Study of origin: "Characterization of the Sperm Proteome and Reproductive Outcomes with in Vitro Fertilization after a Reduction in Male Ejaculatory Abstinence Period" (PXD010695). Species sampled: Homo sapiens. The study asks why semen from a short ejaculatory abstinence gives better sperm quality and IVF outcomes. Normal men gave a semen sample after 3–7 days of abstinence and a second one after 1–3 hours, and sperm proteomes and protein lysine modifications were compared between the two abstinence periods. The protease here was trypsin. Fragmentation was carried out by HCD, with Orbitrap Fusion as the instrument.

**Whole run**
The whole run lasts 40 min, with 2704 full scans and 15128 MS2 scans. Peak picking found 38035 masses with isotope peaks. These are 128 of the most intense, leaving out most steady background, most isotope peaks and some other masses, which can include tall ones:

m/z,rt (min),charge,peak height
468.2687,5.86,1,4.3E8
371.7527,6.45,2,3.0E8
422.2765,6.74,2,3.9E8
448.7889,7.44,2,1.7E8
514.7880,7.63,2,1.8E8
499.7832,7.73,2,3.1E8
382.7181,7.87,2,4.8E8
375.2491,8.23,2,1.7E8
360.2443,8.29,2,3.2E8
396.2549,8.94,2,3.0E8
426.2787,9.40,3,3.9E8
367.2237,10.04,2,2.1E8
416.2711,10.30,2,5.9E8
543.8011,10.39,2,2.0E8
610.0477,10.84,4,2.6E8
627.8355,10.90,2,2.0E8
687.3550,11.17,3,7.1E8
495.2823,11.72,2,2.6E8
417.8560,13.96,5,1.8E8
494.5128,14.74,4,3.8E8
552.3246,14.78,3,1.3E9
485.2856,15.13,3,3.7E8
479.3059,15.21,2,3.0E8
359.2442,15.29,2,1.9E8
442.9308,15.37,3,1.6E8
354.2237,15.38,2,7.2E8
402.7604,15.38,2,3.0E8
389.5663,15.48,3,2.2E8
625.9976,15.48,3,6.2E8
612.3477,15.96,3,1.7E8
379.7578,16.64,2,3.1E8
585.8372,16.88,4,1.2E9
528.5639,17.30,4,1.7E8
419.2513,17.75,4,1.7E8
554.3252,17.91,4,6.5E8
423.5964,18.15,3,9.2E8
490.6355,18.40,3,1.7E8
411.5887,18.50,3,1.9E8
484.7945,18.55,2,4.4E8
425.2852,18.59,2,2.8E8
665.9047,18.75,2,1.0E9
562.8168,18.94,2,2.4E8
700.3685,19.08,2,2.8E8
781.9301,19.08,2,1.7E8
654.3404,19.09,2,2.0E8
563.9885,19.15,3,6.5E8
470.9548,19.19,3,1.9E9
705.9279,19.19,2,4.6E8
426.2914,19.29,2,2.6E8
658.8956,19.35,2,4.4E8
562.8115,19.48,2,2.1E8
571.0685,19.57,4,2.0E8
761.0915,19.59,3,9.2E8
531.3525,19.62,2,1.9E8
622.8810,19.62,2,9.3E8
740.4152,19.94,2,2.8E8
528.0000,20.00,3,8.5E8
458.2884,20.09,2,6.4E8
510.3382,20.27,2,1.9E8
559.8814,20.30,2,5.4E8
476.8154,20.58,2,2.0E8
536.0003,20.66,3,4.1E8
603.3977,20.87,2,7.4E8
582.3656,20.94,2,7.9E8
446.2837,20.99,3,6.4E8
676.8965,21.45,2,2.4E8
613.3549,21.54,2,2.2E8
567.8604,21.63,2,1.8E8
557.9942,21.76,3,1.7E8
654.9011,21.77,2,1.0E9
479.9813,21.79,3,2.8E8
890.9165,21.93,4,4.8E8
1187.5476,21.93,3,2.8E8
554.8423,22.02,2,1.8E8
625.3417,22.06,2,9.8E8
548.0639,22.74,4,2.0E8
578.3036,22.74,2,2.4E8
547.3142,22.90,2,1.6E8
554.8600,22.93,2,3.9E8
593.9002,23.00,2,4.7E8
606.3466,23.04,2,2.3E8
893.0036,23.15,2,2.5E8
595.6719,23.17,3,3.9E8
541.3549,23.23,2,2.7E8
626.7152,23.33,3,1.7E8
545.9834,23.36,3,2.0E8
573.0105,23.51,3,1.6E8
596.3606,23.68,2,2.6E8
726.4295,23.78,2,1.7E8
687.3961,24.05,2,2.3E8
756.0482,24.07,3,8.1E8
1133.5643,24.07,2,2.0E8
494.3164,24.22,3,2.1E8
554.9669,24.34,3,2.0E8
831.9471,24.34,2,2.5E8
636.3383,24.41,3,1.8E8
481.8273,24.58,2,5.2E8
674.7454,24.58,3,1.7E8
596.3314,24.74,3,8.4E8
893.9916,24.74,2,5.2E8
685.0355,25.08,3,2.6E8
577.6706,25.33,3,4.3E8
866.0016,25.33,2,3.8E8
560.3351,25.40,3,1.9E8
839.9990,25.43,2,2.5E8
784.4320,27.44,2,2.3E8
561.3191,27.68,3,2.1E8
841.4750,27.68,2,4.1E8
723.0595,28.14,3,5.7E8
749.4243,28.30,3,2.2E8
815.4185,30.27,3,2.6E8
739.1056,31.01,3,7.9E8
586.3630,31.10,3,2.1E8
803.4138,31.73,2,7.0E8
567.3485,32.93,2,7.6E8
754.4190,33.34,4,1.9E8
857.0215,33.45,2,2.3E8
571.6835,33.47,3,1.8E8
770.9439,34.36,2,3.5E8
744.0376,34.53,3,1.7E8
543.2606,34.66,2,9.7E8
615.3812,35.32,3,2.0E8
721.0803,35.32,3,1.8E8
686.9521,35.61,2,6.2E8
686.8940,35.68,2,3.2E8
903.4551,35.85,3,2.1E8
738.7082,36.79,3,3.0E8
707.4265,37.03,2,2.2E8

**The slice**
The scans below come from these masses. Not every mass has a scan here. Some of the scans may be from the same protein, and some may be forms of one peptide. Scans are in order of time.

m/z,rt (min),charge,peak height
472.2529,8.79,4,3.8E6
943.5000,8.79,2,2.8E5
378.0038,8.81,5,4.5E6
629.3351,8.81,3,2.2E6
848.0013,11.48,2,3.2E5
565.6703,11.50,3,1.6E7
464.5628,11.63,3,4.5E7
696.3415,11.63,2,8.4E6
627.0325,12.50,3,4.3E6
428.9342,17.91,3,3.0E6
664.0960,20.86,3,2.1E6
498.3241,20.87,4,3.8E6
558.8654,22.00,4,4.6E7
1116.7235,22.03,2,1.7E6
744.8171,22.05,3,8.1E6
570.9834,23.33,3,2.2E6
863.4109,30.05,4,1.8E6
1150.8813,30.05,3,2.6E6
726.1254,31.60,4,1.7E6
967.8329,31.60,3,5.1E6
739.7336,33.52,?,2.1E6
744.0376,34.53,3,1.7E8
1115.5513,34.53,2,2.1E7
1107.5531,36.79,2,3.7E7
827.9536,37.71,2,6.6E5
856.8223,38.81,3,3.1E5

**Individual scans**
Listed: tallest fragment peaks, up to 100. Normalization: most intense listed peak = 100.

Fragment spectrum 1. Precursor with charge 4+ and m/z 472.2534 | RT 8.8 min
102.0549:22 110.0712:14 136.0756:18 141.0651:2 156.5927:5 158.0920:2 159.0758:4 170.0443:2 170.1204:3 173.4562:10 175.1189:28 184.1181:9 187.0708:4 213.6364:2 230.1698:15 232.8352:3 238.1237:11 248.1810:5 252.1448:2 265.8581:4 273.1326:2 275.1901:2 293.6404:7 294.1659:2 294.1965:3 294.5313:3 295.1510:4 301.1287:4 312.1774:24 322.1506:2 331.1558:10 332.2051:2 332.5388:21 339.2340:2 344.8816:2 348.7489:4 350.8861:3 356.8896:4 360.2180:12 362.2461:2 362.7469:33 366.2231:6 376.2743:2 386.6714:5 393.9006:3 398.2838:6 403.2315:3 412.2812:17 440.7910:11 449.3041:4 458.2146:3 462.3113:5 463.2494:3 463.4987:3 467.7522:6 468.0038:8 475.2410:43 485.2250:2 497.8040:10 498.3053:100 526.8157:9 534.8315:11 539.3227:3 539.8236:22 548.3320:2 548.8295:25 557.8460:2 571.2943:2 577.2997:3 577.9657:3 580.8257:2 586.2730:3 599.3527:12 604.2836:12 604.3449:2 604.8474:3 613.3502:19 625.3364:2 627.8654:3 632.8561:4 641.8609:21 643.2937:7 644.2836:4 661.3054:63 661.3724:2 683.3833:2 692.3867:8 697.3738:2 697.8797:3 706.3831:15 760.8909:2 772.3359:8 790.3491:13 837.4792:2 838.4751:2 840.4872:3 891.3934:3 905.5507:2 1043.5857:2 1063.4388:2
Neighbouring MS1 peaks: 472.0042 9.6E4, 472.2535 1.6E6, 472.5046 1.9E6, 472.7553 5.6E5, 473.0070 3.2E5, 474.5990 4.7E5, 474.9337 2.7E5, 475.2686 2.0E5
Proposed peptide: [TMT6plex]-HK[TMT6plex]VGDTEGEYHR, near certain
Protein: A-kinase anchor protein 4 (AKAP4, Q5JQC9)
Matched peaks: {"498.3053": "b5²⁺", "661.3054": "y5", "475.2410": "y3", "362.7469": "b2²⁺", "175.1189": "y1", "548.8295": "b6²⁺", "312.1774": "y2", "539.8236": "b6-H2O²⁺", "102.0549": "E immonium", "332.5388": "b5³⁺", "641.8609": "b8²⁺", "613.3502": "b7²⁺", "136.0756": "Y immonium", "412.2812": "b3²⁺", "706.3831": "b9²⁺", "230.1698": "tag ion", "110.0712": "H immonium", "790.3491": "y6", "604.2836": "y4", "238.1237": "y3²⁺", "440.7910": "b4²⁺", "331.1558": "y5²⁺", "184.1181": "b1²⁺", "772.3359": "y6-H2O", "468.0038": "p-H2O⁴⁺ isotope", "293.6404": "y4-H2O²⁺", "643.2937": "y5-H2O", "467.7522": "p-H2O⁴⁺", "366.2231": "b6³⁺", "386.6714": "y6-H2O²⁺", "156.5927": "y2²⁺", "295.1510": "y2-NH3", "301.1287": "internal-YH", "644.2836": "y5-NH3", "159.0758": "internal-EG-CO", "632.8561": "b8-H2O²⁺", "187.0708": "internal-EG", "586.2730": "y4-H2O", "458.2146": "y3-NH3", "604.8474": "b7-H2O²⁺ isotope", "891.3934": "y7", "294.5313": "b4³⁺ isotope", "294.1965": "b4³⁺", "697.8797": "b9-H2O²⁺ isotope", "158.0920": "y1-NH3", "697.3738": "b9-H2O²⁺", "1063.4388": "y9", "275.1901": "b3³⁺", "604.3449": "b7-H2O²⁺", "571.2943": "b11³⁺", "294.1659": "y2-H2O", "322.1506": "y5-H2O²⁺", "339.2340": "a1", "273.1326": "internal-YH-CO"}

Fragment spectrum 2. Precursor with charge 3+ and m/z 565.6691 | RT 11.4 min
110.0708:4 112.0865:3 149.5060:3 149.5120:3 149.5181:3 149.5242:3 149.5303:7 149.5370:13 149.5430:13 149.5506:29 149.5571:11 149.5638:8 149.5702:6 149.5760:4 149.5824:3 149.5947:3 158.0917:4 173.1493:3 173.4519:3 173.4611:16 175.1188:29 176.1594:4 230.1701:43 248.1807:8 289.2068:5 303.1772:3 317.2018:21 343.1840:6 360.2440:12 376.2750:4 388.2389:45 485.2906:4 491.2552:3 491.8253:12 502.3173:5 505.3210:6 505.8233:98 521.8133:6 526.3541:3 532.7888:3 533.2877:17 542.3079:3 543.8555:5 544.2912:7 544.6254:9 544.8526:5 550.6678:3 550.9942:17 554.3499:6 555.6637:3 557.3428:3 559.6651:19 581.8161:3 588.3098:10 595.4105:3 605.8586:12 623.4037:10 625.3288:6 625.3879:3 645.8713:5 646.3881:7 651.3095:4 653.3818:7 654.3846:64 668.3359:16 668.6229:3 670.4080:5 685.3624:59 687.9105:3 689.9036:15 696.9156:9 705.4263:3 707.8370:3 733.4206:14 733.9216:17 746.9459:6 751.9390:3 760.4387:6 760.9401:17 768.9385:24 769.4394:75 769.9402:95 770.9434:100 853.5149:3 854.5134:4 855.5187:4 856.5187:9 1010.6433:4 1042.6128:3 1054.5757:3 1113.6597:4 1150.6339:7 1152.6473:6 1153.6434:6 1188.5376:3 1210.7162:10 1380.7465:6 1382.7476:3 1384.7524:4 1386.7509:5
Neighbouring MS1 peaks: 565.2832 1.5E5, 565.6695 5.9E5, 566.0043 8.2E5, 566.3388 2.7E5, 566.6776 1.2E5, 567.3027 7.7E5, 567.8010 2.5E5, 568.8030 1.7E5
Proposed peptide: [TMT6plex]-SAPPAK[TMT6plex]PPSTQR, near certain
Protein: A-kinase anchor protein 4 (AKAP4, Q5JQC9)
Matched peaks: {"505.8233": "b6²⁺", "654.3846": "y10²⁺", "685.3624": "y6", "388.2389": "b2", "230.1701": "tag ion", "175.1188": "y1", "317.2018": "b1", "559.6651": "p-H2O³⁺", "760.9401": "b11²⁺", "668.3359": "y6-NH3", "689.9036": "y11²⁺", "605.8586": "y9²⁺", "360.2440": "a2", "1210.7162": "y9", "588.3098": "y5", "623.4037": "internal-PPAK[TMT6plex]", "696.9156": "b10²⁺", "646.3881": "b9²⁺", "653.3818": "b5", "521.8133": "y7²⁺", "554.3499": "b7²⁺", "343.1840": "y6²⁺", "645.8713": "y10-NH3²⁺", "289.2068": "a1", "1113.6597": "y8", "158.0917": "y1-NH3", "485.2906": "b3", "1010.6433": "b6", "625.3879": "a5", "687.9105": "b10-H2O²⁺", "526.3541": "internal-PAK[TMT6plex]", "112.0865": "R-NH3 immonium", "303.1772": "y2", "491.2552": "y4", "751.9390": "b11-H2O²⁺", "1042.6128": "y7"}

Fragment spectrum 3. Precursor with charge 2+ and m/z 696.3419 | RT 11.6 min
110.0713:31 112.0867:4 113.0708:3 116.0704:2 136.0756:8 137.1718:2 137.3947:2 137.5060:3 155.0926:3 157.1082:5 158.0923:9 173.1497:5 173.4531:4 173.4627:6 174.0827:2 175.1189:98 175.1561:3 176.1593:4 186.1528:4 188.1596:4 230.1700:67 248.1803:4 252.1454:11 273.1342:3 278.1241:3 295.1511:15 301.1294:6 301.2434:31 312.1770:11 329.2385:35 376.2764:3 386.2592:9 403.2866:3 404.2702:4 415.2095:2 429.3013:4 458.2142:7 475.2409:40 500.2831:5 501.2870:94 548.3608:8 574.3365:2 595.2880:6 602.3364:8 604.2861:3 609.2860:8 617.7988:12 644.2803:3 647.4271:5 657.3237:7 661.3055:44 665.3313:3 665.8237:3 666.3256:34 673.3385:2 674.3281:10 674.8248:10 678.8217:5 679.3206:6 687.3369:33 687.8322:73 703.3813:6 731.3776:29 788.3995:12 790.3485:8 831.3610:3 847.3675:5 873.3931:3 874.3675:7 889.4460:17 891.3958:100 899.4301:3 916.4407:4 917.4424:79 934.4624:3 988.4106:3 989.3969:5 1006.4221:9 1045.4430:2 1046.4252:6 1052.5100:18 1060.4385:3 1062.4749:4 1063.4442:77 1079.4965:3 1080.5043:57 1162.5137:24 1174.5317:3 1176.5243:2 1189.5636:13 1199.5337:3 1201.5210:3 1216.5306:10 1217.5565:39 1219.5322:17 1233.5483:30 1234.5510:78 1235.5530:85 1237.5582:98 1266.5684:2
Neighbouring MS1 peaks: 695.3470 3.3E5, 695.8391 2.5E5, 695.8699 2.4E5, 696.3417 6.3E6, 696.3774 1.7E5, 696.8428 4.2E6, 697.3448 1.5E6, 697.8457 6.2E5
Compared with scan 1, the neutral mass is about 494.32 Da lighter. Recurring here: scan 1's y1, y2, y3, y4, y5, y6, y7 and y9.
Proposed peptide: [TMT6plex]-VGDTEGEYHR, near certain
Protein: A-kinase anchor protein 4 (AKAP4, Q5JQC9)
Matched peaks: {"891.3958": "y7", "175.1189": "y1", "501.2870": "b3", "917.4424": "b7", "1063.4442": "y9", "687.8322": "p-NH3²⁺", "230.1700": "tag ion", "1080.5043": "b8", "661.3055": "y5", "475.2409": "y3", "1217.5565": "b9", "329.2385": "b1", "687.3369": "p-H2O²⁺", "110.0713": "H immonium", "301.2434": "a1", "731.3776": "b5", "1052.5100": "a8", "889.4460": "a7", "295.1511": "y2-NH3", "1189.5636": "a9", "788.3995": "b6", "312.1770": "y2", "1006.4221": "y8", "386.2592": "b2", "158.0923": "y1-NH3", "609.2860": "b9²⁺", "602.3364": "b4", "790.3485": "y6", "136.0756": "Y immonium", "458.2142": "y3-NH3", "874.3675": "y7-NH3", "703.3813": "a5", "301.1294": "internal-YH", "1046.4252": "y9-NH3", "989.3969": "y8-NH3", "157.1082": "y1-H2O", "112.0867": "R-NH3 immonium", "644.2803": "y5-NH3", "873.3931": "y7-H2O", "899.4301": "b7-H2O", "988.4106": "y8-H2O", "273.1342": "internal-YH-CO", "604.2861": "y4", "1045.4430": "y9-H2O", "574.3365": "a4"}

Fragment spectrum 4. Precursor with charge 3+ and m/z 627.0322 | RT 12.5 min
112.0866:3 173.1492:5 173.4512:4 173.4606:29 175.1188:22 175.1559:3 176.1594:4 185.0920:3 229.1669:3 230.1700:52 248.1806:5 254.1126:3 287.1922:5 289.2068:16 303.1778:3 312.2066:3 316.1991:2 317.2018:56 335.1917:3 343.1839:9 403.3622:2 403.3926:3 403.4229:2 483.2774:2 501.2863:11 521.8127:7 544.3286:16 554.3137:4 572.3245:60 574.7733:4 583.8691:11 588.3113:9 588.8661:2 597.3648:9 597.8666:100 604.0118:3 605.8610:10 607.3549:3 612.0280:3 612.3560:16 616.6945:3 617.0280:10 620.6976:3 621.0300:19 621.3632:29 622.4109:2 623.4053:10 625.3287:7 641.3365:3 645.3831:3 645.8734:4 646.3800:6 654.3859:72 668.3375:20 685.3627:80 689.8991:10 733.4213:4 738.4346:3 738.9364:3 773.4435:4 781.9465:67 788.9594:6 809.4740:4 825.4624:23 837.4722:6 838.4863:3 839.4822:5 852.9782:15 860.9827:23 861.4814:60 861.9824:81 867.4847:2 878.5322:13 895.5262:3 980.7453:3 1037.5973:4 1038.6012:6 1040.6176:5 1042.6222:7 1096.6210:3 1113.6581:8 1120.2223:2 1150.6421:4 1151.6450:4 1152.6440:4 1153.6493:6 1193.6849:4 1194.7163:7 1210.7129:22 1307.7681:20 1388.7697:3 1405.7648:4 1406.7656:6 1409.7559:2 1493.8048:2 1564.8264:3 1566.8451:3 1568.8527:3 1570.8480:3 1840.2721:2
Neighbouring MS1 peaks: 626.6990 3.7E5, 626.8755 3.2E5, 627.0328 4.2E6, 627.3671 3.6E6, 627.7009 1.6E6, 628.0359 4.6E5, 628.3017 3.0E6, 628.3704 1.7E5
Compared with scan 2, the neutral mass is about 184.09 Da heavier. Shared peaks include scan 2's y6²⁺, y7, y7²⁺, y8, y9, y9²⁺, y10²⁺ and y11²⁺. Shifted by that mass, divided by the ion's charge: that scan's b2 to 572.3245 (b4 here), b5 to 837.4722 (b7 here), b6 to 1194.7163 (b8 here), b6²⁺ to 597.8666 (b8²⁺ here), b9²⁺ to 738.4346 (b11²⁺ here).
Proposed peptide: [TMT6plex]-SPSAPPAK[TMT6plex]PPSTQR, near certain
Protein: A-kinase anchor protein 4 (AKAP4, Q5JQC9)
Matched peaks: {"597.8666": "b8²⁺", "685.3627": "y6", "654.3859": "y10²⁺", "781.9465": "y13²⁺", "572.3245": "b4", "317.2018": "b1", "230.1700": "tag ion", "621.3632": "p-NH3³⁺", "175.1188": "y1", "1210.7129": "y9", "1307.7681": "y10", "668.3375": "y6-NH3", "621.0300": "p-H2O³⁺", "544.3286": "a4", "289.2068": "a1", "501.2863": "b3", "623.4053": "internal-PPAK[TMT6plex]", "605.8610": "y9²⁺", "689.8991": "y11²⁺", "588.3113": "y5", "343.1839": "y6²⁺", "1113.6581": "y8", "1042.6222": "y7", "1194.7163": "b8", "521.8127": "y7²⁺", "788.9594": "b12²⁺", "646.3800": "y10-NH3²⁺ isotope", "837.4722": "b7", "809.4740": "a7", "554.3137": "b4-H2O", "645.8734": "y10-NH3²⁺", "733.4213": "y12²⁺", "1193.6849": "y9-NH3", "738.9364": "b11²⁺ isotope", "303.1778": "y2", "112.0866": "R-NH3 immonium", "645.3831": "y10-H2O²⁺", "1096.6210": "y8-NH3", "185.0920": "internal-PS", "738.4346": "b11²⁺", "588.8661": "b8-H2O²⁺", "483.2774": "b3-H2O"}

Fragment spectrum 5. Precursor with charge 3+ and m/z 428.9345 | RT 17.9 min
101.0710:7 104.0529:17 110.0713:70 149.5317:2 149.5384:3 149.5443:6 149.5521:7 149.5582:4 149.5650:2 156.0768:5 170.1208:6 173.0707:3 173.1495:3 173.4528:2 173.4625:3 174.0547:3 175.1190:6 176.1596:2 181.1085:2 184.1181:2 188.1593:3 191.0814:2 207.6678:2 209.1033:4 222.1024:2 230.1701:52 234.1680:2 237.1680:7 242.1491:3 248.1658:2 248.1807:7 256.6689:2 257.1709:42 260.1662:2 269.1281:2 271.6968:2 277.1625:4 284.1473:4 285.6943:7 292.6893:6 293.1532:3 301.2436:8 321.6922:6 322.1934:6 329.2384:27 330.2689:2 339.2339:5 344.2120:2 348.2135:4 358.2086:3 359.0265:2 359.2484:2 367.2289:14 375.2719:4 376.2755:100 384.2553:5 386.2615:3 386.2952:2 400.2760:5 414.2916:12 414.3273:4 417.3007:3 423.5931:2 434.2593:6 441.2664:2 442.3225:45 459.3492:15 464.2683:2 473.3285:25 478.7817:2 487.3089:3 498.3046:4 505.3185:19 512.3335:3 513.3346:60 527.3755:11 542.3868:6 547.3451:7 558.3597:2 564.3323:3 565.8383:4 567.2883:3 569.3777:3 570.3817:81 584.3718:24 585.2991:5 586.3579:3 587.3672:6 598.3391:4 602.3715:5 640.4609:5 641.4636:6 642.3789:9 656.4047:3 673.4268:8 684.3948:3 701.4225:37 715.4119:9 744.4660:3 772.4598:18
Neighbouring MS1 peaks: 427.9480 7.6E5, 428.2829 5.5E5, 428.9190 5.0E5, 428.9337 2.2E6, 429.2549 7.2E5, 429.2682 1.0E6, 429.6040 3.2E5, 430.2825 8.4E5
Proposed peptide: [TMT6plex]-VIQMAHK[TMT6plex], near certain
Protein: A-kinase anchor protein 4 (AKAP4, Q5JQC9)
Matched peaks: {"376.2755": "y1", "570.3817": "b3", "110.0713": "H immonium", "513.3346": "y2", "230.1701": "tag ion", "442.3225": "b2", "257.1709": "y2²⁺", "701.4225": "b4", "329.2384": "b1", "584.3718": "y3", "772.4598": "b5", "104.0529": "M immonium", "715.4119": "y4", "301.2436": "a1", "673.4268": "a4", "101.0710": "Q immonium", "542.3868": "a3", "292.6893": "y3²⁺", "209.1033": "internal-AH", "414.3273": "a2", "744.4660": "a5", "684.3948": "b4-NH3", "242.1491": "internal-IQ", "358.2086": "y4²⁺", "181.1085": "internal-AH-CO", "478.7817": "y6²⁺", "359.2484": "y1-NH3"}

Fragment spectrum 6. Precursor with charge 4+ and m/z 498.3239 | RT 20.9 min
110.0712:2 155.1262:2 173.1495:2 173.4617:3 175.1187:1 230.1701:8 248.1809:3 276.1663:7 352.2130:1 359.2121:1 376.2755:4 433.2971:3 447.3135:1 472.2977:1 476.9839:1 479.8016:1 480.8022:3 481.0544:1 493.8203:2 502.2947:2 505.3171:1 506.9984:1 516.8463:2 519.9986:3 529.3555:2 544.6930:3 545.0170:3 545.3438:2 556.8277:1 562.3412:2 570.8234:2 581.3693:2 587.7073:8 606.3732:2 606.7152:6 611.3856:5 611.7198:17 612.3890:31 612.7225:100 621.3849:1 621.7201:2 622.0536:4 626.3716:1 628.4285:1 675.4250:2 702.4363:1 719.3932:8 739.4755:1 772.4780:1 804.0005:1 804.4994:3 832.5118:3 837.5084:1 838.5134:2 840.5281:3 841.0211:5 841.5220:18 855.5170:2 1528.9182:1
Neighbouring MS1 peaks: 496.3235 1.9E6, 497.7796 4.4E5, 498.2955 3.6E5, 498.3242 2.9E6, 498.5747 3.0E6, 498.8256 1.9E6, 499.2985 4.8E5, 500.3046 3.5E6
Proposed peptide: [TMT6plex]-EIK[TMT6plex]EK[TMT6plex]LEGK[TMT6plex], very likely
Protein: A-kinase anchor protein 4 (AKAP4, Q5JQC9)
Matched peaks: {"230.1701": "tag ion", "376.2755": "y1", "433.2971": "y2", "519.9986": "b7³⁺", "544.6930": "y8³⁺", "562.3412": "y3", "581.3693": "y6²⁺", "493.8203": "p-H2O⁴⁺", "516.8463": "y5²⁺", "675.4250": "y4", "359.2121": "b1", "479.8016": "b4²⁺", "506.9984": "y7³⁺", "476.9839": "b6³⁺", "472.2977": "b2"}

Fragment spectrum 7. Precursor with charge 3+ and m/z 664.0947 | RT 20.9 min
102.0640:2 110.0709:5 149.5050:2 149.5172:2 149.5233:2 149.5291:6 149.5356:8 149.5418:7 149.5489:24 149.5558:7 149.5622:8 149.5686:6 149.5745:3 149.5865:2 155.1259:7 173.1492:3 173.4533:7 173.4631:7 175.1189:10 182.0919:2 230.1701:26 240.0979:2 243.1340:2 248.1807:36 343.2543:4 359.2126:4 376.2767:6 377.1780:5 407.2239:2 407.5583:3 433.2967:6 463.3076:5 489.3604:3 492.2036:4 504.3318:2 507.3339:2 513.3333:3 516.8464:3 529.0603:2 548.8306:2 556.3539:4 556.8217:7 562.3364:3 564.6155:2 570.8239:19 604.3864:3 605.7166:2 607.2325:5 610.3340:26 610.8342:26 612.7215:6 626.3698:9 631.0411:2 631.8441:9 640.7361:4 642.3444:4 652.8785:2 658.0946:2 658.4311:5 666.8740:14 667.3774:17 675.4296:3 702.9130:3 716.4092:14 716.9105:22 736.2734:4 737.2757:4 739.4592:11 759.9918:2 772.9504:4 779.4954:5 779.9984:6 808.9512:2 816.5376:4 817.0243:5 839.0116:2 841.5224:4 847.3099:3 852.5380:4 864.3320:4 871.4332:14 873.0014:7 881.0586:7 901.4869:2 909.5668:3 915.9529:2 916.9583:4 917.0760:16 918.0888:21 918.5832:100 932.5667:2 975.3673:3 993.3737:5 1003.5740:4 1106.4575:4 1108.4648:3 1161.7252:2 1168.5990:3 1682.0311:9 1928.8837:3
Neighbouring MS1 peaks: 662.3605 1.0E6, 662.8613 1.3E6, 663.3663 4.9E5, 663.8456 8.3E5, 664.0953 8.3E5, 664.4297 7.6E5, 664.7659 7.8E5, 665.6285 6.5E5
Same neutral mass as scan 6, at another charge and at about the same time. Shared peaks include that scan's b1, y1, y2, y3, y4 and y5²⁺.
Proposed peptide: [TMT6plex]-EIK[TMT6plex]EK[TMT6plex]LEGK[TMT6plex], very likely
Protein: A-kinase anchor protein 4 (AKAP4, Q5JQC9)
Matched peaks: {"230.1701": "tag ion", "376.2767": "y1", "433.2967": "y2", "779.9984": "b7²⁺ isotope", "779.4954": "b7²⁺", "658.4311": "b5²⁺", "359.2126": "b1", "816.5376": "y8²⁺", "562.3364": "y3", "675.4296": "y4", "516.8464": "y5²⁺", "759.9918": "y7²⁺", "1161.7252": "y6", "658.0946": "p-H2O³⁺"}

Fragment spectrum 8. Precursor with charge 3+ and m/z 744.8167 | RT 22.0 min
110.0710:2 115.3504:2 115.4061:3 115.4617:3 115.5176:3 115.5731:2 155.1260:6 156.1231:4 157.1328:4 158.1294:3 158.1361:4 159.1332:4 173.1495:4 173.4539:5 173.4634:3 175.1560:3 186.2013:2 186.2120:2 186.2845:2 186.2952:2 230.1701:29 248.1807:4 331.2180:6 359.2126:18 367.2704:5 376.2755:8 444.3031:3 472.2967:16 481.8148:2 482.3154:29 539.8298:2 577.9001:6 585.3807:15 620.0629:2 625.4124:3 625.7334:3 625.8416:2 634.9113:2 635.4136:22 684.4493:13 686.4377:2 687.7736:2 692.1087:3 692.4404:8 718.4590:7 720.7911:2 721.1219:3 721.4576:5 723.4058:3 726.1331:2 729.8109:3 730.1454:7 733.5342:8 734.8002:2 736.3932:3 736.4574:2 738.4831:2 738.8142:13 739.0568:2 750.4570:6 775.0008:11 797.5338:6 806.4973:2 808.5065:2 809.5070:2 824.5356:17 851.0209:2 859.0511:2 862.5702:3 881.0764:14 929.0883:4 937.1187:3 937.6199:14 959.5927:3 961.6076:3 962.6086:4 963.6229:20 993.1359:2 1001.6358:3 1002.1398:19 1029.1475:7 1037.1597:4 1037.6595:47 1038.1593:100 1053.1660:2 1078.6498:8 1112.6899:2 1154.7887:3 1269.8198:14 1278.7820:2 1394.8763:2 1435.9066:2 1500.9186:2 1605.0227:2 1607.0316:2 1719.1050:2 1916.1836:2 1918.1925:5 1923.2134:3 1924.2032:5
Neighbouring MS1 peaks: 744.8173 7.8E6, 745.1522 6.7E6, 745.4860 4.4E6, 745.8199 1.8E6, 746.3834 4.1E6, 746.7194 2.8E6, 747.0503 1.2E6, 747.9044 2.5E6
Proposed peptide: [TMT6plex]-EIIVIK[TMT6plex]DTEK[TMT6plex]K[TMT6plex], near certain
Protein: A-kinase anchor protein 4 (AKAP4, Q5JQC9)
Matched peaks: {"230.1701": "tag ion", "482.3154": "y4²⁺", "635.4136": "b7²⁺", "963.6229": "y4", "359.2126": "b1", "824.5356": "y8²⁺", "472.2967": "b2", "585.3807": "b3", "881.0764": "y9²⁺", "937.6199": "y10²⁺", "1269.8198": "b7", "684.4493": "b4", "738.8142": "p-H2O³⁺", "775.0008": "y7²⁺", "1078.6498": "y5", "733.5342": "y2", "376.2755": "y1", "718.4590": "y6²⁺", "750.4570": "b9²⁺", "797.5338": "b5", "331.2180": "a1", "577.9001": "b6²⁺", "367.2704": "y2²⁺", "929.0883": "b10²⁺", "862.5702": "y3", "444.3031": "a2", "625.4124": "y10³⁺", "1154.7887": "b6", "539.8298": "y5²⁺", "1435.9066": "y6"}

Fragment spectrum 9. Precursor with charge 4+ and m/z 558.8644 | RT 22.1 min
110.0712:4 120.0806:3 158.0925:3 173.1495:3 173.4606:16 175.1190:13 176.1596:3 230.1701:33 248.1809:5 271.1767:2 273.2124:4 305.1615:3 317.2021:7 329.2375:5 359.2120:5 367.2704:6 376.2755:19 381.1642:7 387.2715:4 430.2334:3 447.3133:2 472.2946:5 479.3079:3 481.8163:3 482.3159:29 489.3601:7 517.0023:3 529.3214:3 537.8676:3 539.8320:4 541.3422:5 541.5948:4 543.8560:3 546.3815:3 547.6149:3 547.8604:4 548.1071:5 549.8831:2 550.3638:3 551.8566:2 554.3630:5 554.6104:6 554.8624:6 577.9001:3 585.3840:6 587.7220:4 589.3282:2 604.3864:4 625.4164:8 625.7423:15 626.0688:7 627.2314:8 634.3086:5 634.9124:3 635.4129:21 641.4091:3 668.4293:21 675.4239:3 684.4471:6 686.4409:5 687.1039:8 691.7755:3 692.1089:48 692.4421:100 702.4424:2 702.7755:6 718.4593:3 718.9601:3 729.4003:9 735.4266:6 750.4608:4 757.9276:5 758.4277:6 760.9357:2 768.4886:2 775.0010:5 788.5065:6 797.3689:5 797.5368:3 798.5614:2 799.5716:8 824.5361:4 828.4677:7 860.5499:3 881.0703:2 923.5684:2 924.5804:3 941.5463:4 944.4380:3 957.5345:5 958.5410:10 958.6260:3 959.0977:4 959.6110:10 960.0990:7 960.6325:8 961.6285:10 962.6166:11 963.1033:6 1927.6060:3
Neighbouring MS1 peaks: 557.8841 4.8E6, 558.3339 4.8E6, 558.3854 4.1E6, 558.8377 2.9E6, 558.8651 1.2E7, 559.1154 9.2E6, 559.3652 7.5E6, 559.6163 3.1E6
Same neutral mass as scan 8, in a different charge state and at about the same time. Shared peaks include scan 8's y2²⁺, y4²⁺, y5²⁺, y6²⁺, y7²⁺, y8²⁺, y9²⁺ and y10³⁺.
Proposed peptide: [TMT6plex]-EIIVIK[TMT6plex]DTEK[TMT6plex]K[TMT6plex], near certain
Protein: A-kinase anchor protein 4 (AKAP4, Q5JQC9)
Matched peaks: {"230.1701": "tag ion", "482.3159": "y4²⁺", "635.4129": "b7²⁺", "376.2755": "y1", "625.4164": "y10³⁺", "554.8624": "p-NH3⁴⁺ isotope", "585.3840": "b3", "367.2704": "y2²⁺", "554.6104": "p-NH3⁴⁺", "684.4471": "b4", "359.2120": "b1", "775.0010": "y7²⁺", "554.3630": "p-H2O⁴⁺", "472.2946": "b2", "750.4608": "b9²⁺", "539.8320": "y5²⁺", "587.7220": "y9³⁺", "824.5361": "y8²⁺", "718.9601": "y6²⁺ isotope", "517.0023": "y7³⁺", "718.4593": "y6²⁺", "797.5368": "b5", "479.3079": "y6³⁺", "577.9001": "b6²⁺", "881.0703": "y9²⁺"}

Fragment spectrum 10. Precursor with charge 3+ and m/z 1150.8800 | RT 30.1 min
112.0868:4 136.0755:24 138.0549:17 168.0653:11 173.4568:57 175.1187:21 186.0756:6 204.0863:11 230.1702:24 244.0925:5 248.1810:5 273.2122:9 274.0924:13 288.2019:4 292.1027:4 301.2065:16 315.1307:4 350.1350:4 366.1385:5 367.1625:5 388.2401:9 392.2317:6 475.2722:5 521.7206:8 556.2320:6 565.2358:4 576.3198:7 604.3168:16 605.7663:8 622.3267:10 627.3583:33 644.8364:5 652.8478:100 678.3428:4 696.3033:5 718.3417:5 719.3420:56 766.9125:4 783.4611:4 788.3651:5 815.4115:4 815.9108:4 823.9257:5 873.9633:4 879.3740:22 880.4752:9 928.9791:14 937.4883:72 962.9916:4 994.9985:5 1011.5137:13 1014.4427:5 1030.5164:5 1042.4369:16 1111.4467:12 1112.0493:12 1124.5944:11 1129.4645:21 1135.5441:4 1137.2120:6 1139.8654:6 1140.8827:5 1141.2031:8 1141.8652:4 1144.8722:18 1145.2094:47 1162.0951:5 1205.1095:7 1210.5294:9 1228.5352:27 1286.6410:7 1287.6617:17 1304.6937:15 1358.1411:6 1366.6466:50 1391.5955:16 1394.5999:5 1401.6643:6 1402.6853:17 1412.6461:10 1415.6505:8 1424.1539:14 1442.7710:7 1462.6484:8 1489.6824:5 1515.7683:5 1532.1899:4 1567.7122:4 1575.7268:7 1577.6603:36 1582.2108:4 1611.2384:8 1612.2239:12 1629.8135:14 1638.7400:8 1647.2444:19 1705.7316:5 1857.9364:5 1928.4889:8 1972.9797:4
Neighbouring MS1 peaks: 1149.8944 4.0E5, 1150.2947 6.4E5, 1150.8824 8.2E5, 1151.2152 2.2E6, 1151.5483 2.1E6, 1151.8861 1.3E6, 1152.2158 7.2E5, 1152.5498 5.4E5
Proposed peptide: [TMT6plex]-ASSEN[Deamidated]C[Carbamidomethyl]YSVYADQVNIDYLMNRPQNLR, near certain
Protein: A-kinase anchor protein 4 (AKAP4, Q5JQC9)
Matched peaks: {"652.8478": "y10²⁺", "937.4883": "y15²⁺", "719.3420": "b5", "1366.6466": "y22²⁺", "1145.2094": "p-NH3³⁺", "1577.6603": "b12", "627.3583": "y5", "1228.5352": "b9", "136.0755": "Y immonium", "230.1702": "tag ion", "879.3740": "b6", "175.1187": "y1", "1129.4645": "b8", "1144.8722": "p-H2O³⁺", "1402.6853": "y11-NH3", "1287.6617": "y10-NH3", "1391.5955": "b10", "301.2065": "b1", "1042.4369": "b7", "604.3168": "b4", "1304.6937": "y10", "1629.8135": "y13-NH3", "1424.1539": "y23²⁺", "928.9791": "y15-NH3²⁺", "1011.5137": "y8-NH3", "1112.0493": "y18²⁺", "1111.4467": "b8-H2O", "1124.5944": "y9-NH3", "1412.6461": "b22²⁺", "880.4752": "y7-NH3", "273.2122": "a1", "1210.5294": "b9-H2O", "388.2401": "b2", "1462.6484": "b11", "1638.7400": "b26²⁺", "1415.6505": "y23-NH3²⁺", "1205.1095": "y20²⁺", "1575.7268": "y26²⁺", "576.3198": "a4", "1286.6410": "y21²⁺", "1358.1411": "y22-NH3²⁺", "392.2317": "y6²⁺", "244.0925": "internal-DQ", "994.9985": "y16²⁺", "1014.4427": "a7", "823.9257": "y13²⁺", "1705.7316": "b13", "1030.5164": "y17²⁺", "475.2722": "b3", "1515.7683": "y12-NH3", "1582.2108": "b25²⁺", "815.9108": "y13-NH3²⁺ isotope", "1532.1899": "y25²⁺", "315.1307": "internal-ADQ", "350.1350": "internal-YAD", "112.0868": "R-NH3 immonium", "288.2019": "y2", "783.4611": "y6", "815.4115": "y13-NH3²⁺", "766.9125": "y12²⁺"}

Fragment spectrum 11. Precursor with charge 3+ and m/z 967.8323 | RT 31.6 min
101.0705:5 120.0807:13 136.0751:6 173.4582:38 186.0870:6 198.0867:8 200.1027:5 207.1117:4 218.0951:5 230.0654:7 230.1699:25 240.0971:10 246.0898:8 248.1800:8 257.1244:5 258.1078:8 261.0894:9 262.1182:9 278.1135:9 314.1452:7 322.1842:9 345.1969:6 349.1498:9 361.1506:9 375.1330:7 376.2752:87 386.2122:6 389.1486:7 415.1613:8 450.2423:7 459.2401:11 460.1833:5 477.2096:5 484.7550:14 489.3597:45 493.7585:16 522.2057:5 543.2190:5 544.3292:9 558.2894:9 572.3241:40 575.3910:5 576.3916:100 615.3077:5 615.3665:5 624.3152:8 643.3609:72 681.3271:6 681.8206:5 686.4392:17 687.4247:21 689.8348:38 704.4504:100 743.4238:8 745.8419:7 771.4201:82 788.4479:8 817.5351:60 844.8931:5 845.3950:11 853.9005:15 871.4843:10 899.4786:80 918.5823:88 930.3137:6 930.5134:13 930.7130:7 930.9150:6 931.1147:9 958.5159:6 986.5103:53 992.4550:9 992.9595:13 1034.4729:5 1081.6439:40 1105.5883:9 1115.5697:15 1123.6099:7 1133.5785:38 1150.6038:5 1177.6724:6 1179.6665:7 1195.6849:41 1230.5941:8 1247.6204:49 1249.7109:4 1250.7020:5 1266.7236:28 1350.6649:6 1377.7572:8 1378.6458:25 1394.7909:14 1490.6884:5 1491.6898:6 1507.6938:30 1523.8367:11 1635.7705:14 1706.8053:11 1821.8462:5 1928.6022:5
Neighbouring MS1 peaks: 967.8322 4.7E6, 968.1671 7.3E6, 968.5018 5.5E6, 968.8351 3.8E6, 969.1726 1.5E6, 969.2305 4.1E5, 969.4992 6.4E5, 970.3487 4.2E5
Proposed peptide: [TMT6plex]-DNLAQQSFNMEQANYTIQSLK[TMT6plex], near certain
Protein: Charged multivesicular body protein 5 (CHMP5, Q9NZZ3)
Matched peaks: {"704.4504": "y4", "576.3916": "y3", "918.5823": "y6", "376.2752": "y1", "771.4201": "b5", "899.4786": "b6", "643.3609": "b4", "817.5351": "y5", "986.5103": "b7", "1247.6204": "b9", "489.3597": "y2", "1195.6849": "y8", "572.3241": "b3", "1081.6439": "y7", "1133.5785": "b8", "1507.6938": "b11", "1266.7236": "y9", "230.1699": "tag ion", "687.4247": "y4-NH3", "686.4392": "y4-H2O", "1115.5697": "b8-H2O", "1635.7705": "b12", "1394.7909": "y10", "120.0807": "F immonium", "459.2401": "b2", "1523.8367": "y11", "1706.8053": "b13", "240.0971": "internal-EQ-H2O", "871.4843": "a6", "262.1182": "internal-FN", "1105.5883": "a8", "349.1498": "internal-SFN", "544.3292": "a3", "278.1135": "internal-NY", "261.0894": "internal-ME", "743.4238": "a5", "1377.7572": "y10-NH3", "246.0898": "internal-NM", "1230.5941": "b9-NH3", "258.1078": "internal-EQ", "389.1486": "internal-MEQ", "375.1330": "internal-NME", "314.1452": "internal-QAN", "1177.6724": "y8-H2O", "345.1969": "b1", "136.0751": "Y immonium", "1491.6898": "b11-NH3 isotope", "958.5159": "a7", "186.0870": "internal-AN", "477.2096": "internal-QSFN", "257.1244": "internal-QQ", "522.2057": "internal-FNME", "101.0705": "Q immonium", "460.1833": "internal-MEQA", "615.3665": "a4", "218.0951": "internal-NM-CO", "200.1027": "internal-AQ", "1490.6884": "b11-NH3"}

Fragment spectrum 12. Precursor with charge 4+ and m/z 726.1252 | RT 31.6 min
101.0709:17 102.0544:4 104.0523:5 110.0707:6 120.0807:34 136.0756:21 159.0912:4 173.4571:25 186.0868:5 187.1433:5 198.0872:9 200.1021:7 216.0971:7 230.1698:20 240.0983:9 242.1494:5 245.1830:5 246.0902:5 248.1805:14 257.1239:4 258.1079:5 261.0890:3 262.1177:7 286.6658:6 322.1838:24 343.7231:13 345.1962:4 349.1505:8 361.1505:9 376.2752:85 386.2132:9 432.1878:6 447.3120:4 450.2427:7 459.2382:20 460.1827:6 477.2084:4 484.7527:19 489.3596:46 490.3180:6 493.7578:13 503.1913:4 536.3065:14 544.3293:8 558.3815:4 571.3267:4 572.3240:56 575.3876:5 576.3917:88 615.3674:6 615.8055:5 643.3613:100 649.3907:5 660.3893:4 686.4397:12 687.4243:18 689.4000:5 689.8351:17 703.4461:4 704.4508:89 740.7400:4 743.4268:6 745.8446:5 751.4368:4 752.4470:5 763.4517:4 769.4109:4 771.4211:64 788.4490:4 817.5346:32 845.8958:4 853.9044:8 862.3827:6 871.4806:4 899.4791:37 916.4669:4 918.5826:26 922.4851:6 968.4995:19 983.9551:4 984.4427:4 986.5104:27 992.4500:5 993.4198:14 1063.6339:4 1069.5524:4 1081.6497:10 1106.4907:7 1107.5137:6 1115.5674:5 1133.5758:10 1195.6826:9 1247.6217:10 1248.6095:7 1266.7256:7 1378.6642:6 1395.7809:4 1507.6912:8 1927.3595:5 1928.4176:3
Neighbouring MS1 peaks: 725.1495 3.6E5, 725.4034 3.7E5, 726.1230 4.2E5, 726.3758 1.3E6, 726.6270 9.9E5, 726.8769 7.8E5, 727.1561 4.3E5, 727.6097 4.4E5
The same neutral mass as scan 11, in a different charge state and at about the same time. Recurring here: scan 11's y2, y3, y4, y5, y6, y7, y8 and y9.
Proposed peptide: [TMT6plex]-DNLAQQSFNMEQANYTIQSLK[TMT6plex], near certain
Protein: Charged multivesicular body protein 5 (CHMP5, Q9NZZ3)
Matched peaks: {"643.3613": "b4", "704.4508": "y4", "576.3917": "y3", "376.2752": "y1", "771.4211": "b5", "572.3240": "b3", "489.3596": "y2", "899.4791": "b6", "120.0807": "F immonium", "817.5346": "y5", "986.5104": "b7", "918.5826": "y6", "136.0756": "Y immonium", "459.2382": "b2", "230.1698": "tag ion", "968.4995": "b7-H2O", "687.4243": "y4-NH3", "101.0709": "Q immonium", "343.7231": "y4-H2O²⁺", "686.4397": "y4-H2O", "1081.6497": "y7", "1133.5758": "b8", "1247.6217": "b9", "198.0872": "internal-QS-H2O", "240.0983": "internal-EQ-H2O", "1195.6826": "y8", "349.1505": "internal-SFN", "544.3293": "a3", "200.1021": "internal-AQ", "262.1177": "internal-FN", "216.0971": "internal-QS", "1266.7256": "y9", "460.1827": "internal-MEQA", "1378.6642": "b10", "743.4268": "a5", "615.3674": "a4", "258.1079": "internal-EQ", "104.0523": "M immonium", "1115.5674": "b8-H2O", "246.0902": "internal-NM", "242.1494": "internal-IQ", "186.0868": "internal-AN", "245.1830": "y2²⁺", "257.1239": "internal-QQ", "558.3815": "y3-H2O", "477.2084": "internal-QSFN", "503.1913": "internal-NMEQ", "345.1962": "b1", "1063.6339": "y7-H2O", "102.0544": "E immonium", "871.4806": "a6", "261.0890": "internal-ME"}

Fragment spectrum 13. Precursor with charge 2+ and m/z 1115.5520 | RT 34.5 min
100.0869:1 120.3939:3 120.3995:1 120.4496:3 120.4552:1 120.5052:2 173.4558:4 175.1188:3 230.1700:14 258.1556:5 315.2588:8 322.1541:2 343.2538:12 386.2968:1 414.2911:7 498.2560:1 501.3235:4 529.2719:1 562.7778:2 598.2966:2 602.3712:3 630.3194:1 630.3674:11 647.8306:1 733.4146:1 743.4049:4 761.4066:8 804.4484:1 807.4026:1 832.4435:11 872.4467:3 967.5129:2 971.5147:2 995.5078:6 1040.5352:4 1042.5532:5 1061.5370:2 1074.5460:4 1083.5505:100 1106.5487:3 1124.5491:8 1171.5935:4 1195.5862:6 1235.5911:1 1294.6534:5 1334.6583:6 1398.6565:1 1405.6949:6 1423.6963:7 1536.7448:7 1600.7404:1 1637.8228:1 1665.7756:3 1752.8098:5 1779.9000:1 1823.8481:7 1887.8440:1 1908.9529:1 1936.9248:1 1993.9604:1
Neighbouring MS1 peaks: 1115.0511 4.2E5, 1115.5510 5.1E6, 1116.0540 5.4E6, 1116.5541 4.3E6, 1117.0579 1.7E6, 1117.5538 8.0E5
Proposed peptide: [TMT6plex]-IASEMAYEAVELTAAEM[Oxidation]R, near certain
Protein: A-kinase anchor protein 4 (AKAP4, Q5JQC9)
Matched peaks: {"1083.5505": "p-CH4SO²⁺", "230.1700": "tag ion", "343.2538": "b1", "832.4435": "b6", "630.3674": "b4", "761.4066": "b5", "1124.5491": "b8", "315.2588": "a1", "1823.8481": "y17-CH4SO", "414.2911": "b2", "1536.7448": "y14-CH4SO", "1423.6963": "b11", "1405.6949": "b11-H2O", "1195.5862": "b9", "995.5078": "b7", "1334.6583": "y12-CH4SO", "1294.6534": "b10", "258.1556": "y2-CH4SO", "1752.8098": "y16-CH4SO", "1042.5532": "y10-CH4SO", "501.3235": "b3", "743.4049": "y7-CH4SO", "1171.5935": "y11-CH4SO", "175.1188": "y1", "602.3712": "a4", "872.4467": "y8-CH4SO", "1106.5487": "y10", "1665.7756": "y15-CH4SO", "971.5147": "y9-CH4SO", "322.1541": "y2", "967.5129": "a7", "529.2719": "y5-CH4SO", "1887.8440": "y17", "1637.8228": "b13", "1398.6565": "y12", "733.4146": "a5", "804.4484": "a6", "1235.5911": "y11", "386.2968": "a2", "630.3194": "y6-CH4SO", "807.4026": "y7", "1779.9000": "b15", "1600.7404": "y14", "1908.9529": "b16"}

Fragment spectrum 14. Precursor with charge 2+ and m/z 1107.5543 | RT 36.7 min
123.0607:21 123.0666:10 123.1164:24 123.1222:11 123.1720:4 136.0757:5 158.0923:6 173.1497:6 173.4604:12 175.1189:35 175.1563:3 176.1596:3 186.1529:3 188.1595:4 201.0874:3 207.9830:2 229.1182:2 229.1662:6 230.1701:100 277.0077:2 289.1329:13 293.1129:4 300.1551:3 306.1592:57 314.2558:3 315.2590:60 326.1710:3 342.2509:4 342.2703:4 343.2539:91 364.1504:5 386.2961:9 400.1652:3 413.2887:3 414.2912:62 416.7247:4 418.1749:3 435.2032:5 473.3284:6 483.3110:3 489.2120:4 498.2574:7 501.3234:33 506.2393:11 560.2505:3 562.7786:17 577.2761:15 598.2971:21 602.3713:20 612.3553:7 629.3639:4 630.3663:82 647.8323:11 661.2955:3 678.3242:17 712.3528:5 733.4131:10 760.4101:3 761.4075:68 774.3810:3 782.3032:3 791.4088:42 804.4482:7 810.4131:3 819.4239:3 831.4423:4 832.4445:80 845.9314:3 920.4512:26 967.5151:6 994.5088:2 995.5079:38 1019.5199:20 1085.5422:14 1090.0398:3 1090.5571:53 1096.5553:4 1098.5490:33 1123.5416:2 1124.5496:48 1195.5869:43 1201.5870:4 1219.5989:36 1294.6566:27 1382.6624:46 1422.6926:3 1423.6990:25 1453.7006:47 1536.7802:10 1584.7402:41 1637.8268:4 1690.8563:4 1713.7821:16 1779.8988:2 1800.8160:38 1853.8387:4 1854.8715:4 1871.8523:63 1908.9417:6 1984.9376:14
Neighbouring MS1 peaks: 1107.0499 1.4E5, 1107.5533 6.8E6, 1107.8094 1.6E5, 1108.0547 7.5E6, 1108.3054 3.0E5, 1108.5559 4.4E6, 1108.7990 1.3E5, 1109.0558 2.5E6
Against scan 13, this peptide measures about 16.00 Da lighter. Recurring here: that scan's b8, b9, b10, b11, b13, b15, b16 and y1. Shifted by that mass: that scan's y2 to 306.1592, y7 to 791.4088, y10 to 1090.5571, y11 to 1219.5989, y12 to 1382.6624.
Proposed peptide: [TMT6plex]-IASEMAYEAVELTAAEMR, near certain
Protein: A-kinase anchor protein 4 (AKAP4, Q5JQC9)
Matched peaks: {"230.1701": "tag ion", "343.2539": "b1", "630.3663": "b4", "832.4445": "b6", "761.4075": "b5", "1871.8523": "y17", "414.2912": "b2", "315.2590": "a1", "306.1592": "y2", "1090.5571": "y10", "1124.5496": "b8", "1453.7006": "y13", "1382.6624": "y12", "1195.5869": "b9", "791.4088": "y7", "1584.7402": "y14", "995.5079": "b7", "1800.8160": "y16", "1219.5989": "y11", "175.1189": "y1", "501.3234": "b3", "1098.5490": "p-H2O²⁺", "1294.6566": "b10", "920.4512": "y8", "1423.6990": "b11", "1019.5199": "y9", "602.3713": "a4", "678.3242": "y6", "1713.7821": "y15", "577.2761": "y5", "289.1329": "y2-NH3", "506.2393": "y4", "1536.7802": "b12", "733.4131": "a5", "386.2961": "a2", "612.3553": "b4-H2O", "804.4482": "a6", "967.5151": "a7", "473.3284": "a3", "158.0923": "y1-NH3", "1908.9417": "b16", "136.0757": "Y immonium", "435.2032": "y3", "364.1504": "internal-AYE", "1637.8268": "b13", "489.2120": "y4-NH3", "1096.5553": "a8", "1690.8563": "b14-H2O", "293.1129": "internal-YE", "1201.5870": "y11-H2O", "1853.8387": "y17-H2O", "300.1551": "internal-EAV", "483.3110": "b3-H2O", "560.2505": "y5-NH3", "774.3810": "y7-NH3", "418.1749": "y3-NH3", "661.2955": "y6-NH3", "201.0874": "internal-EA", "1779.8988": "b15", "229.1182": "internal-VE"}

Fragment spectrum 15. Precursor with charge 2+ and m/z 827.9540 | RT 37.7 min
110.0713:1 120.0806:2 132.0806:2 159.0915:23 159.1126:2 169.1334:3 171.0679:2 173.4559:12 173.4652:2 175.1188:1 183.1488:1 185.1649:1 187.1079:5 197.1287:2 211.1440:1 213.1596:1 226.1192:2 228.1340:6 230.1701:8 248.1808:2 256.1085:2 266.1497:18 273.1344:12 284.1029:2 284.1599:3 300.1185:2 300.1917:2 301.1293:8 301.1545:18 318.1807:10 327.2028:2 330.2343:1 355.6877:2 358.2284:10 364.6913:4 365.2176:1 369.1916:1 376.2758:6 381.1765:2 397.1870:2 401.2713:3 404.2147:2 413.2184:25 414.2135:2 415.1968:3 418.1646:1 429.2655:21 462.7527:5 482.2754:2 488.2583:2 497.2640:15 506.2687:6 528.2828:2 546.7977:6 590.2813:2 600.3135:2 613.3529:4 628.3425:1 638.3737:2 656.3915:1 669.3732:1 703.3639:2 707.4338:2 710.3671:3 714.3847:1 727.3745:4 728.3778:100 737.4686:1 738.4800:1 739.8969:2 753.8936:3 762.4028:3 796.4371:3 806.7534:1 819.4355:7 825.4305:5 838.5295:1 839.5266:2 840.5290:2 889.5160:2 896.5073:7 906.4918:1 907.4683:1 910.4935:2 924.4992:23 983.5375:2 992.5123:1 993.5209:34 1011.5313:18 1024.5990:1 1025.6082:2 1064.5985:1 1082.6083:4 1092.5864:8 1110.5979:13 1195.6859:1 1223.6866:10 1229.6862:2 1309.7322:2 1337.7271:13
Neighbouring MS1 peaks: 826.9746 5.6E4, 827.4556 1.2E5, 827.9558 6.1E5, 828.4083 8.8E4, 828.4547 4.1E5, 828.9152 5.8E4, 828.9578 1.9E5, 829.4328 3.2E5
Proposed peptide: [TMT6plex]-QAPSDPVSVLNWL, near certain
Protein: A-kinase anchor protein 4 (AKAP4, Q5JQC9)
Matched peaks: {"728.3778": "b5", "993.5209": "b8-H2O", "924.4992": "b7", "159.0915": "W immonium", "429.2655": "b2", "266.1497": "internal-PVS-H2O", "1011.5313": "b8", "1110.5979": "b9", "1337.7271": "b11", "273.1344": "internal-NW-CO", "358.2284": "b1", "1223.6866": "b10", "318.1807": "y2", "1092.5864": "b9-H2O", "301.1293": "internal-NW", "230.1701": "tag ion", "896.5073": "a7", "819.4355": "p-NH3²⁺", "228.1340": "internal-LN", "825.4305": "b6", "187.1079": "internal-VS", "613.3529": "b4", "1082.6083": "a9", "284.1599": "internal-PVS", "169.1334": "internal-PV-CO", "415.1968": "y3-NH3", "401.2713": "a2", "710.3671": "b5-H2O", "327.2028": "internal-VLN", "414.2135": "y3-H2O", "159.1126": "internal-VS-CO", "528.2828": "y4-NH3", "983.5375": "a8", "197.1287": "internal-PV", "300.1185": "internal-PSD", "1309.7322": "a11", "300.1917": "internal-SVL", "714.3847": "y6-NH3", "906.4918": "b7-H2O", "185.1649": "internal-VL-CO", "1195.6859": "a10", "213.1596": "internal-VL", "907.4683": "b7-NH3", "330.2343": "a1"}

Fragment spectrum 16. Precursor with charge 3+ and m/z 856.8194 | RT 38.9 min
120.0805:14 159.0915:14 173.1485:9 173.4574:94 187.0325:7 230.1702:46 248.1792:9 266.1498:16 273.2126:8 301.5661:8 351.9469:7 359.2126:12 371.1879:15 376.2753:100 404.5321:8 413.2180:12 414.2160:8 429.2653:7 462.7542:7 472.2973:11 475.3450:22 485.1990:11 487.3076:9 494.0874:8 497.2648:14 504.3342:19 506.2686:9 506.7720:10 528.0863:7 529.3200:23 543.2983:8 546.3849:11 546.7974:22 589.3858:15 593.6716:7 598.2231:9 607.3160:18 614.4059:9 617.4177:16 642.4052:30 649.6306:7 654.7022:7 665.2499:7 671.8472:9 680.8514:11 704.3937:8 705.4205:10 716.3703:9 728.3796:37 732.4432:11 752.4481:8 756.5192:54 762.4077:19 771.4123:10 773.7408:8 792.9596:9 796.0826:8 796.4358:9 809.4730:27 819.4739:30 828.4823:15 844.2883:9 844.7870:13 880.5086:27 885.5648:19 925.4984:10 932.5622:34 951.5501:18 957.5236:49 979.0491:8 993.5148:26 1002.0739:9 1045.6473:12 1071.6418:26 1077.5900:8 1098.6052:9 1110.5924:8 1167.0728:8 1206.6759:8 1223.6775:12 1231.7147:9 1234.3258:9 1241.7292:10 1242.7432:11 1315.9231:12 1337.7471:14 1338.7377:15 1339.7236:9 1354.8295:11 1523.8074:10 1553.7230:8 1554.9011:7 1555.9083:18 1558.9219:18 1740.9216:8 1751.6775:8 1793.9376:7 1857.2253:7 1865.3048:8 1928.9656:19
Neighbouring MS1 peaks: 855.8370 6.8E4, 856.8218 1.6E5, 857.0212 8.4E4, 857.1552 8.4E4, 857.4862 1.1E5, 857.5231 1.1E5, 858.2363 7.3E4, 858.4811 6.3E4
Compared with scan 15, this peptide measures about 913.54 Da heavier. Recurring here: that scan's b2, b5, b9, b10 and b11. Moved by the same mass: that scan's y2 to 1231.7147 (y8 here).
Proposed peptide: [TMT6plex]-QAPSDPVSVLNWLLSDLQK[TMT6plex], near certain
Protein: A-kinase anchor protein 4 (AKAP4, Q5JQC9)
Matched peaks: {"376.2753": "y1", "230.1702": "tag ion", "728.3796": "b5", "932.5622": "y6", "819.4739": "y5", "993.5148": "b8-H2O", "504.3342": "y2", "617.4177": "y3", "159.0915": "W immonium", "1337.7471": "b11", "1045.6473": "y7", "1223.6775": "b10", "732.4432": "y4", "1523.8074": "b12", "487.3076": "y2-NH3", "1231.7147": "y8", "414.2160": "internal-LNW", "1110.5924": "b9", "429.2653": "b2"}
Probably mixed in: [TMT6plex]-ELGIWEPLAVK[TMT6plex], charge 2, m/z 857.02; its peaks: b2 472.2973, y2 475.3450, b3 529.3200, y3 546.3849, b4 642.4052, y5 756.5192, b5 828.4823, y6 885.5648, b6 957.5236, y7 1071.6418, y10 1354.8295

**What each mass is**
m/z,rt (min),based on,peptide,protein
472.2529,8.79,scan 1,[TMT6plex]-HK[TMT6plex]VGDTEGEYHR,AKAP4
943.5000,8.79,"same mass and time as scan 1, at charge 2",[TMT6plex]-HK[TMT6plex]VGDTEGEYHR,AKAP4
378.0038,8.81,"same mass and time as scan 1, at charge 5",[TMT6plex]-HK[TMT6plex]VGDTEGEYHR,AKAP4
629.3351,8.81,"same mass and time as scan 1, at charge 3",[TMT6plex]-HK[TMT6plex]VGDTEGEYHR,AKAP4
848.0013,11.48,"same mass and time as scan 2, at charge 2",[TMT6plex]-SAPPAK[TMT6plex]PPSTQR,AKAP4
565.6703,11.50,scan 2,[TMT6plex]-SAPPAK[TMT6plex]PPSTQR,AKAP4
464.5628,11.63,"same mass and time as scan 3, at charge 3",[TMT6plex]-VGDTEGEYHR,AKAP4
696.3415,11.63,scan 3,[TMT6plex]-VGDTEGEYHR,AKAP4
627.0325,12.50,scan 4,[TMT6plex]-SPSAPPAK[TMT6plex]PPSTQR,AKAP4
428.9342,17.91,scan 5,[TMT6plex]-VIQMAHK[TMT6plex],AKAP4
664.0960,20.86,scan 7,[TMT6plex]-EIK[TMT6plex]EK[TMT6plex]LEGK[TMT6plex],AKAP4
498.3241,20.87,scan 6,[TMT6plex]-EIK[TMT6plex]EK[TMT6plex]LEGK[TMT6plex],AKAP4
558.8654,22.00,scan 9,[TMT6plex]-EIIVIK[TMT6plex]DTEK[TMT6plex]K[TMT6plex],AKAP4
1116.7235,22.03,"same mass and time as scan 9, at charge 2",[TMT6plex]-EIIVIK[TMT6plex]DTEK[TMT6plex]K[TMT6plex],AKAP4
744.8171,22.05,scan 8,[TMT6plex]-EIIVIK[TMT6plex]DTEK[TMT6plex]K[TMT6plex],AKAP4
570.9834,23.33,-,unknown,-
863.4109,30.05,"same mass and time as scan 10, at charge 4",[TMT6plex]-ASSEN[Deamidated]C[Carbamidomethyl]YSVYADQVNIDYLMNRPQNLR,AKAP4
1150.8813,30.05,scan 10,[TMT6plex]-ASSEN[Deamidated]C[Carbamidomethyl]YSVYADQVNIDYLMNRPQNLR,AKAP4
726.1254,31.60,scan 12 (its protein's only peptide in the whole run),[TMT6plex]-DNLAQQSFNMEQANYTIQSLK[TMT6plex],CHMP5 (rests on one peptide)
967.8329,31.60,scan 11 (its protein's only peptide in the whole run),[TMT6plex]-DNLAQQSFNMEQANYTIQSLK[TMT6plex],CHMP5 (rests on one peptide)
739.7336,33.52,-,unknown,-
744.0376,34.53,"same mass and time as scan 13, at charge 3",[TMT6plex]-IASEMAYEAVELTAAEM[Oxidation]R,AKAP4
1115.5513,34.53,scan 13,[TMT6plex]-IASEMAYEAVELTAAEM[Oxidation]R,AKAP4
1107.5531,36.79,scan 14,[TMT6plex]-IASEMAYEAVELTAAEMR,AKAP4
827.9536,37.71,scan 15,[TMT6plex]-QAPSDPVSVLNWL,AKAP4
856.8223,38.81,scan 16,[TMT6plex]-QAPSDPVSVLNWLLSDLQK[TMT6plex],AKAP4

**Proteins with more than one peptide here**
- Scans 1, 2, 3, 4, 5, 6, 7, 8, 9, 10, 13, 14, 15 and 16: 11 peptides of A-kinase anchor protein 4 (AKAP4, Q5JQC9). These scans cover residues 78-88, 102-120, 138-176, 190-203, 228-243 and 270-287 of its 854 residues.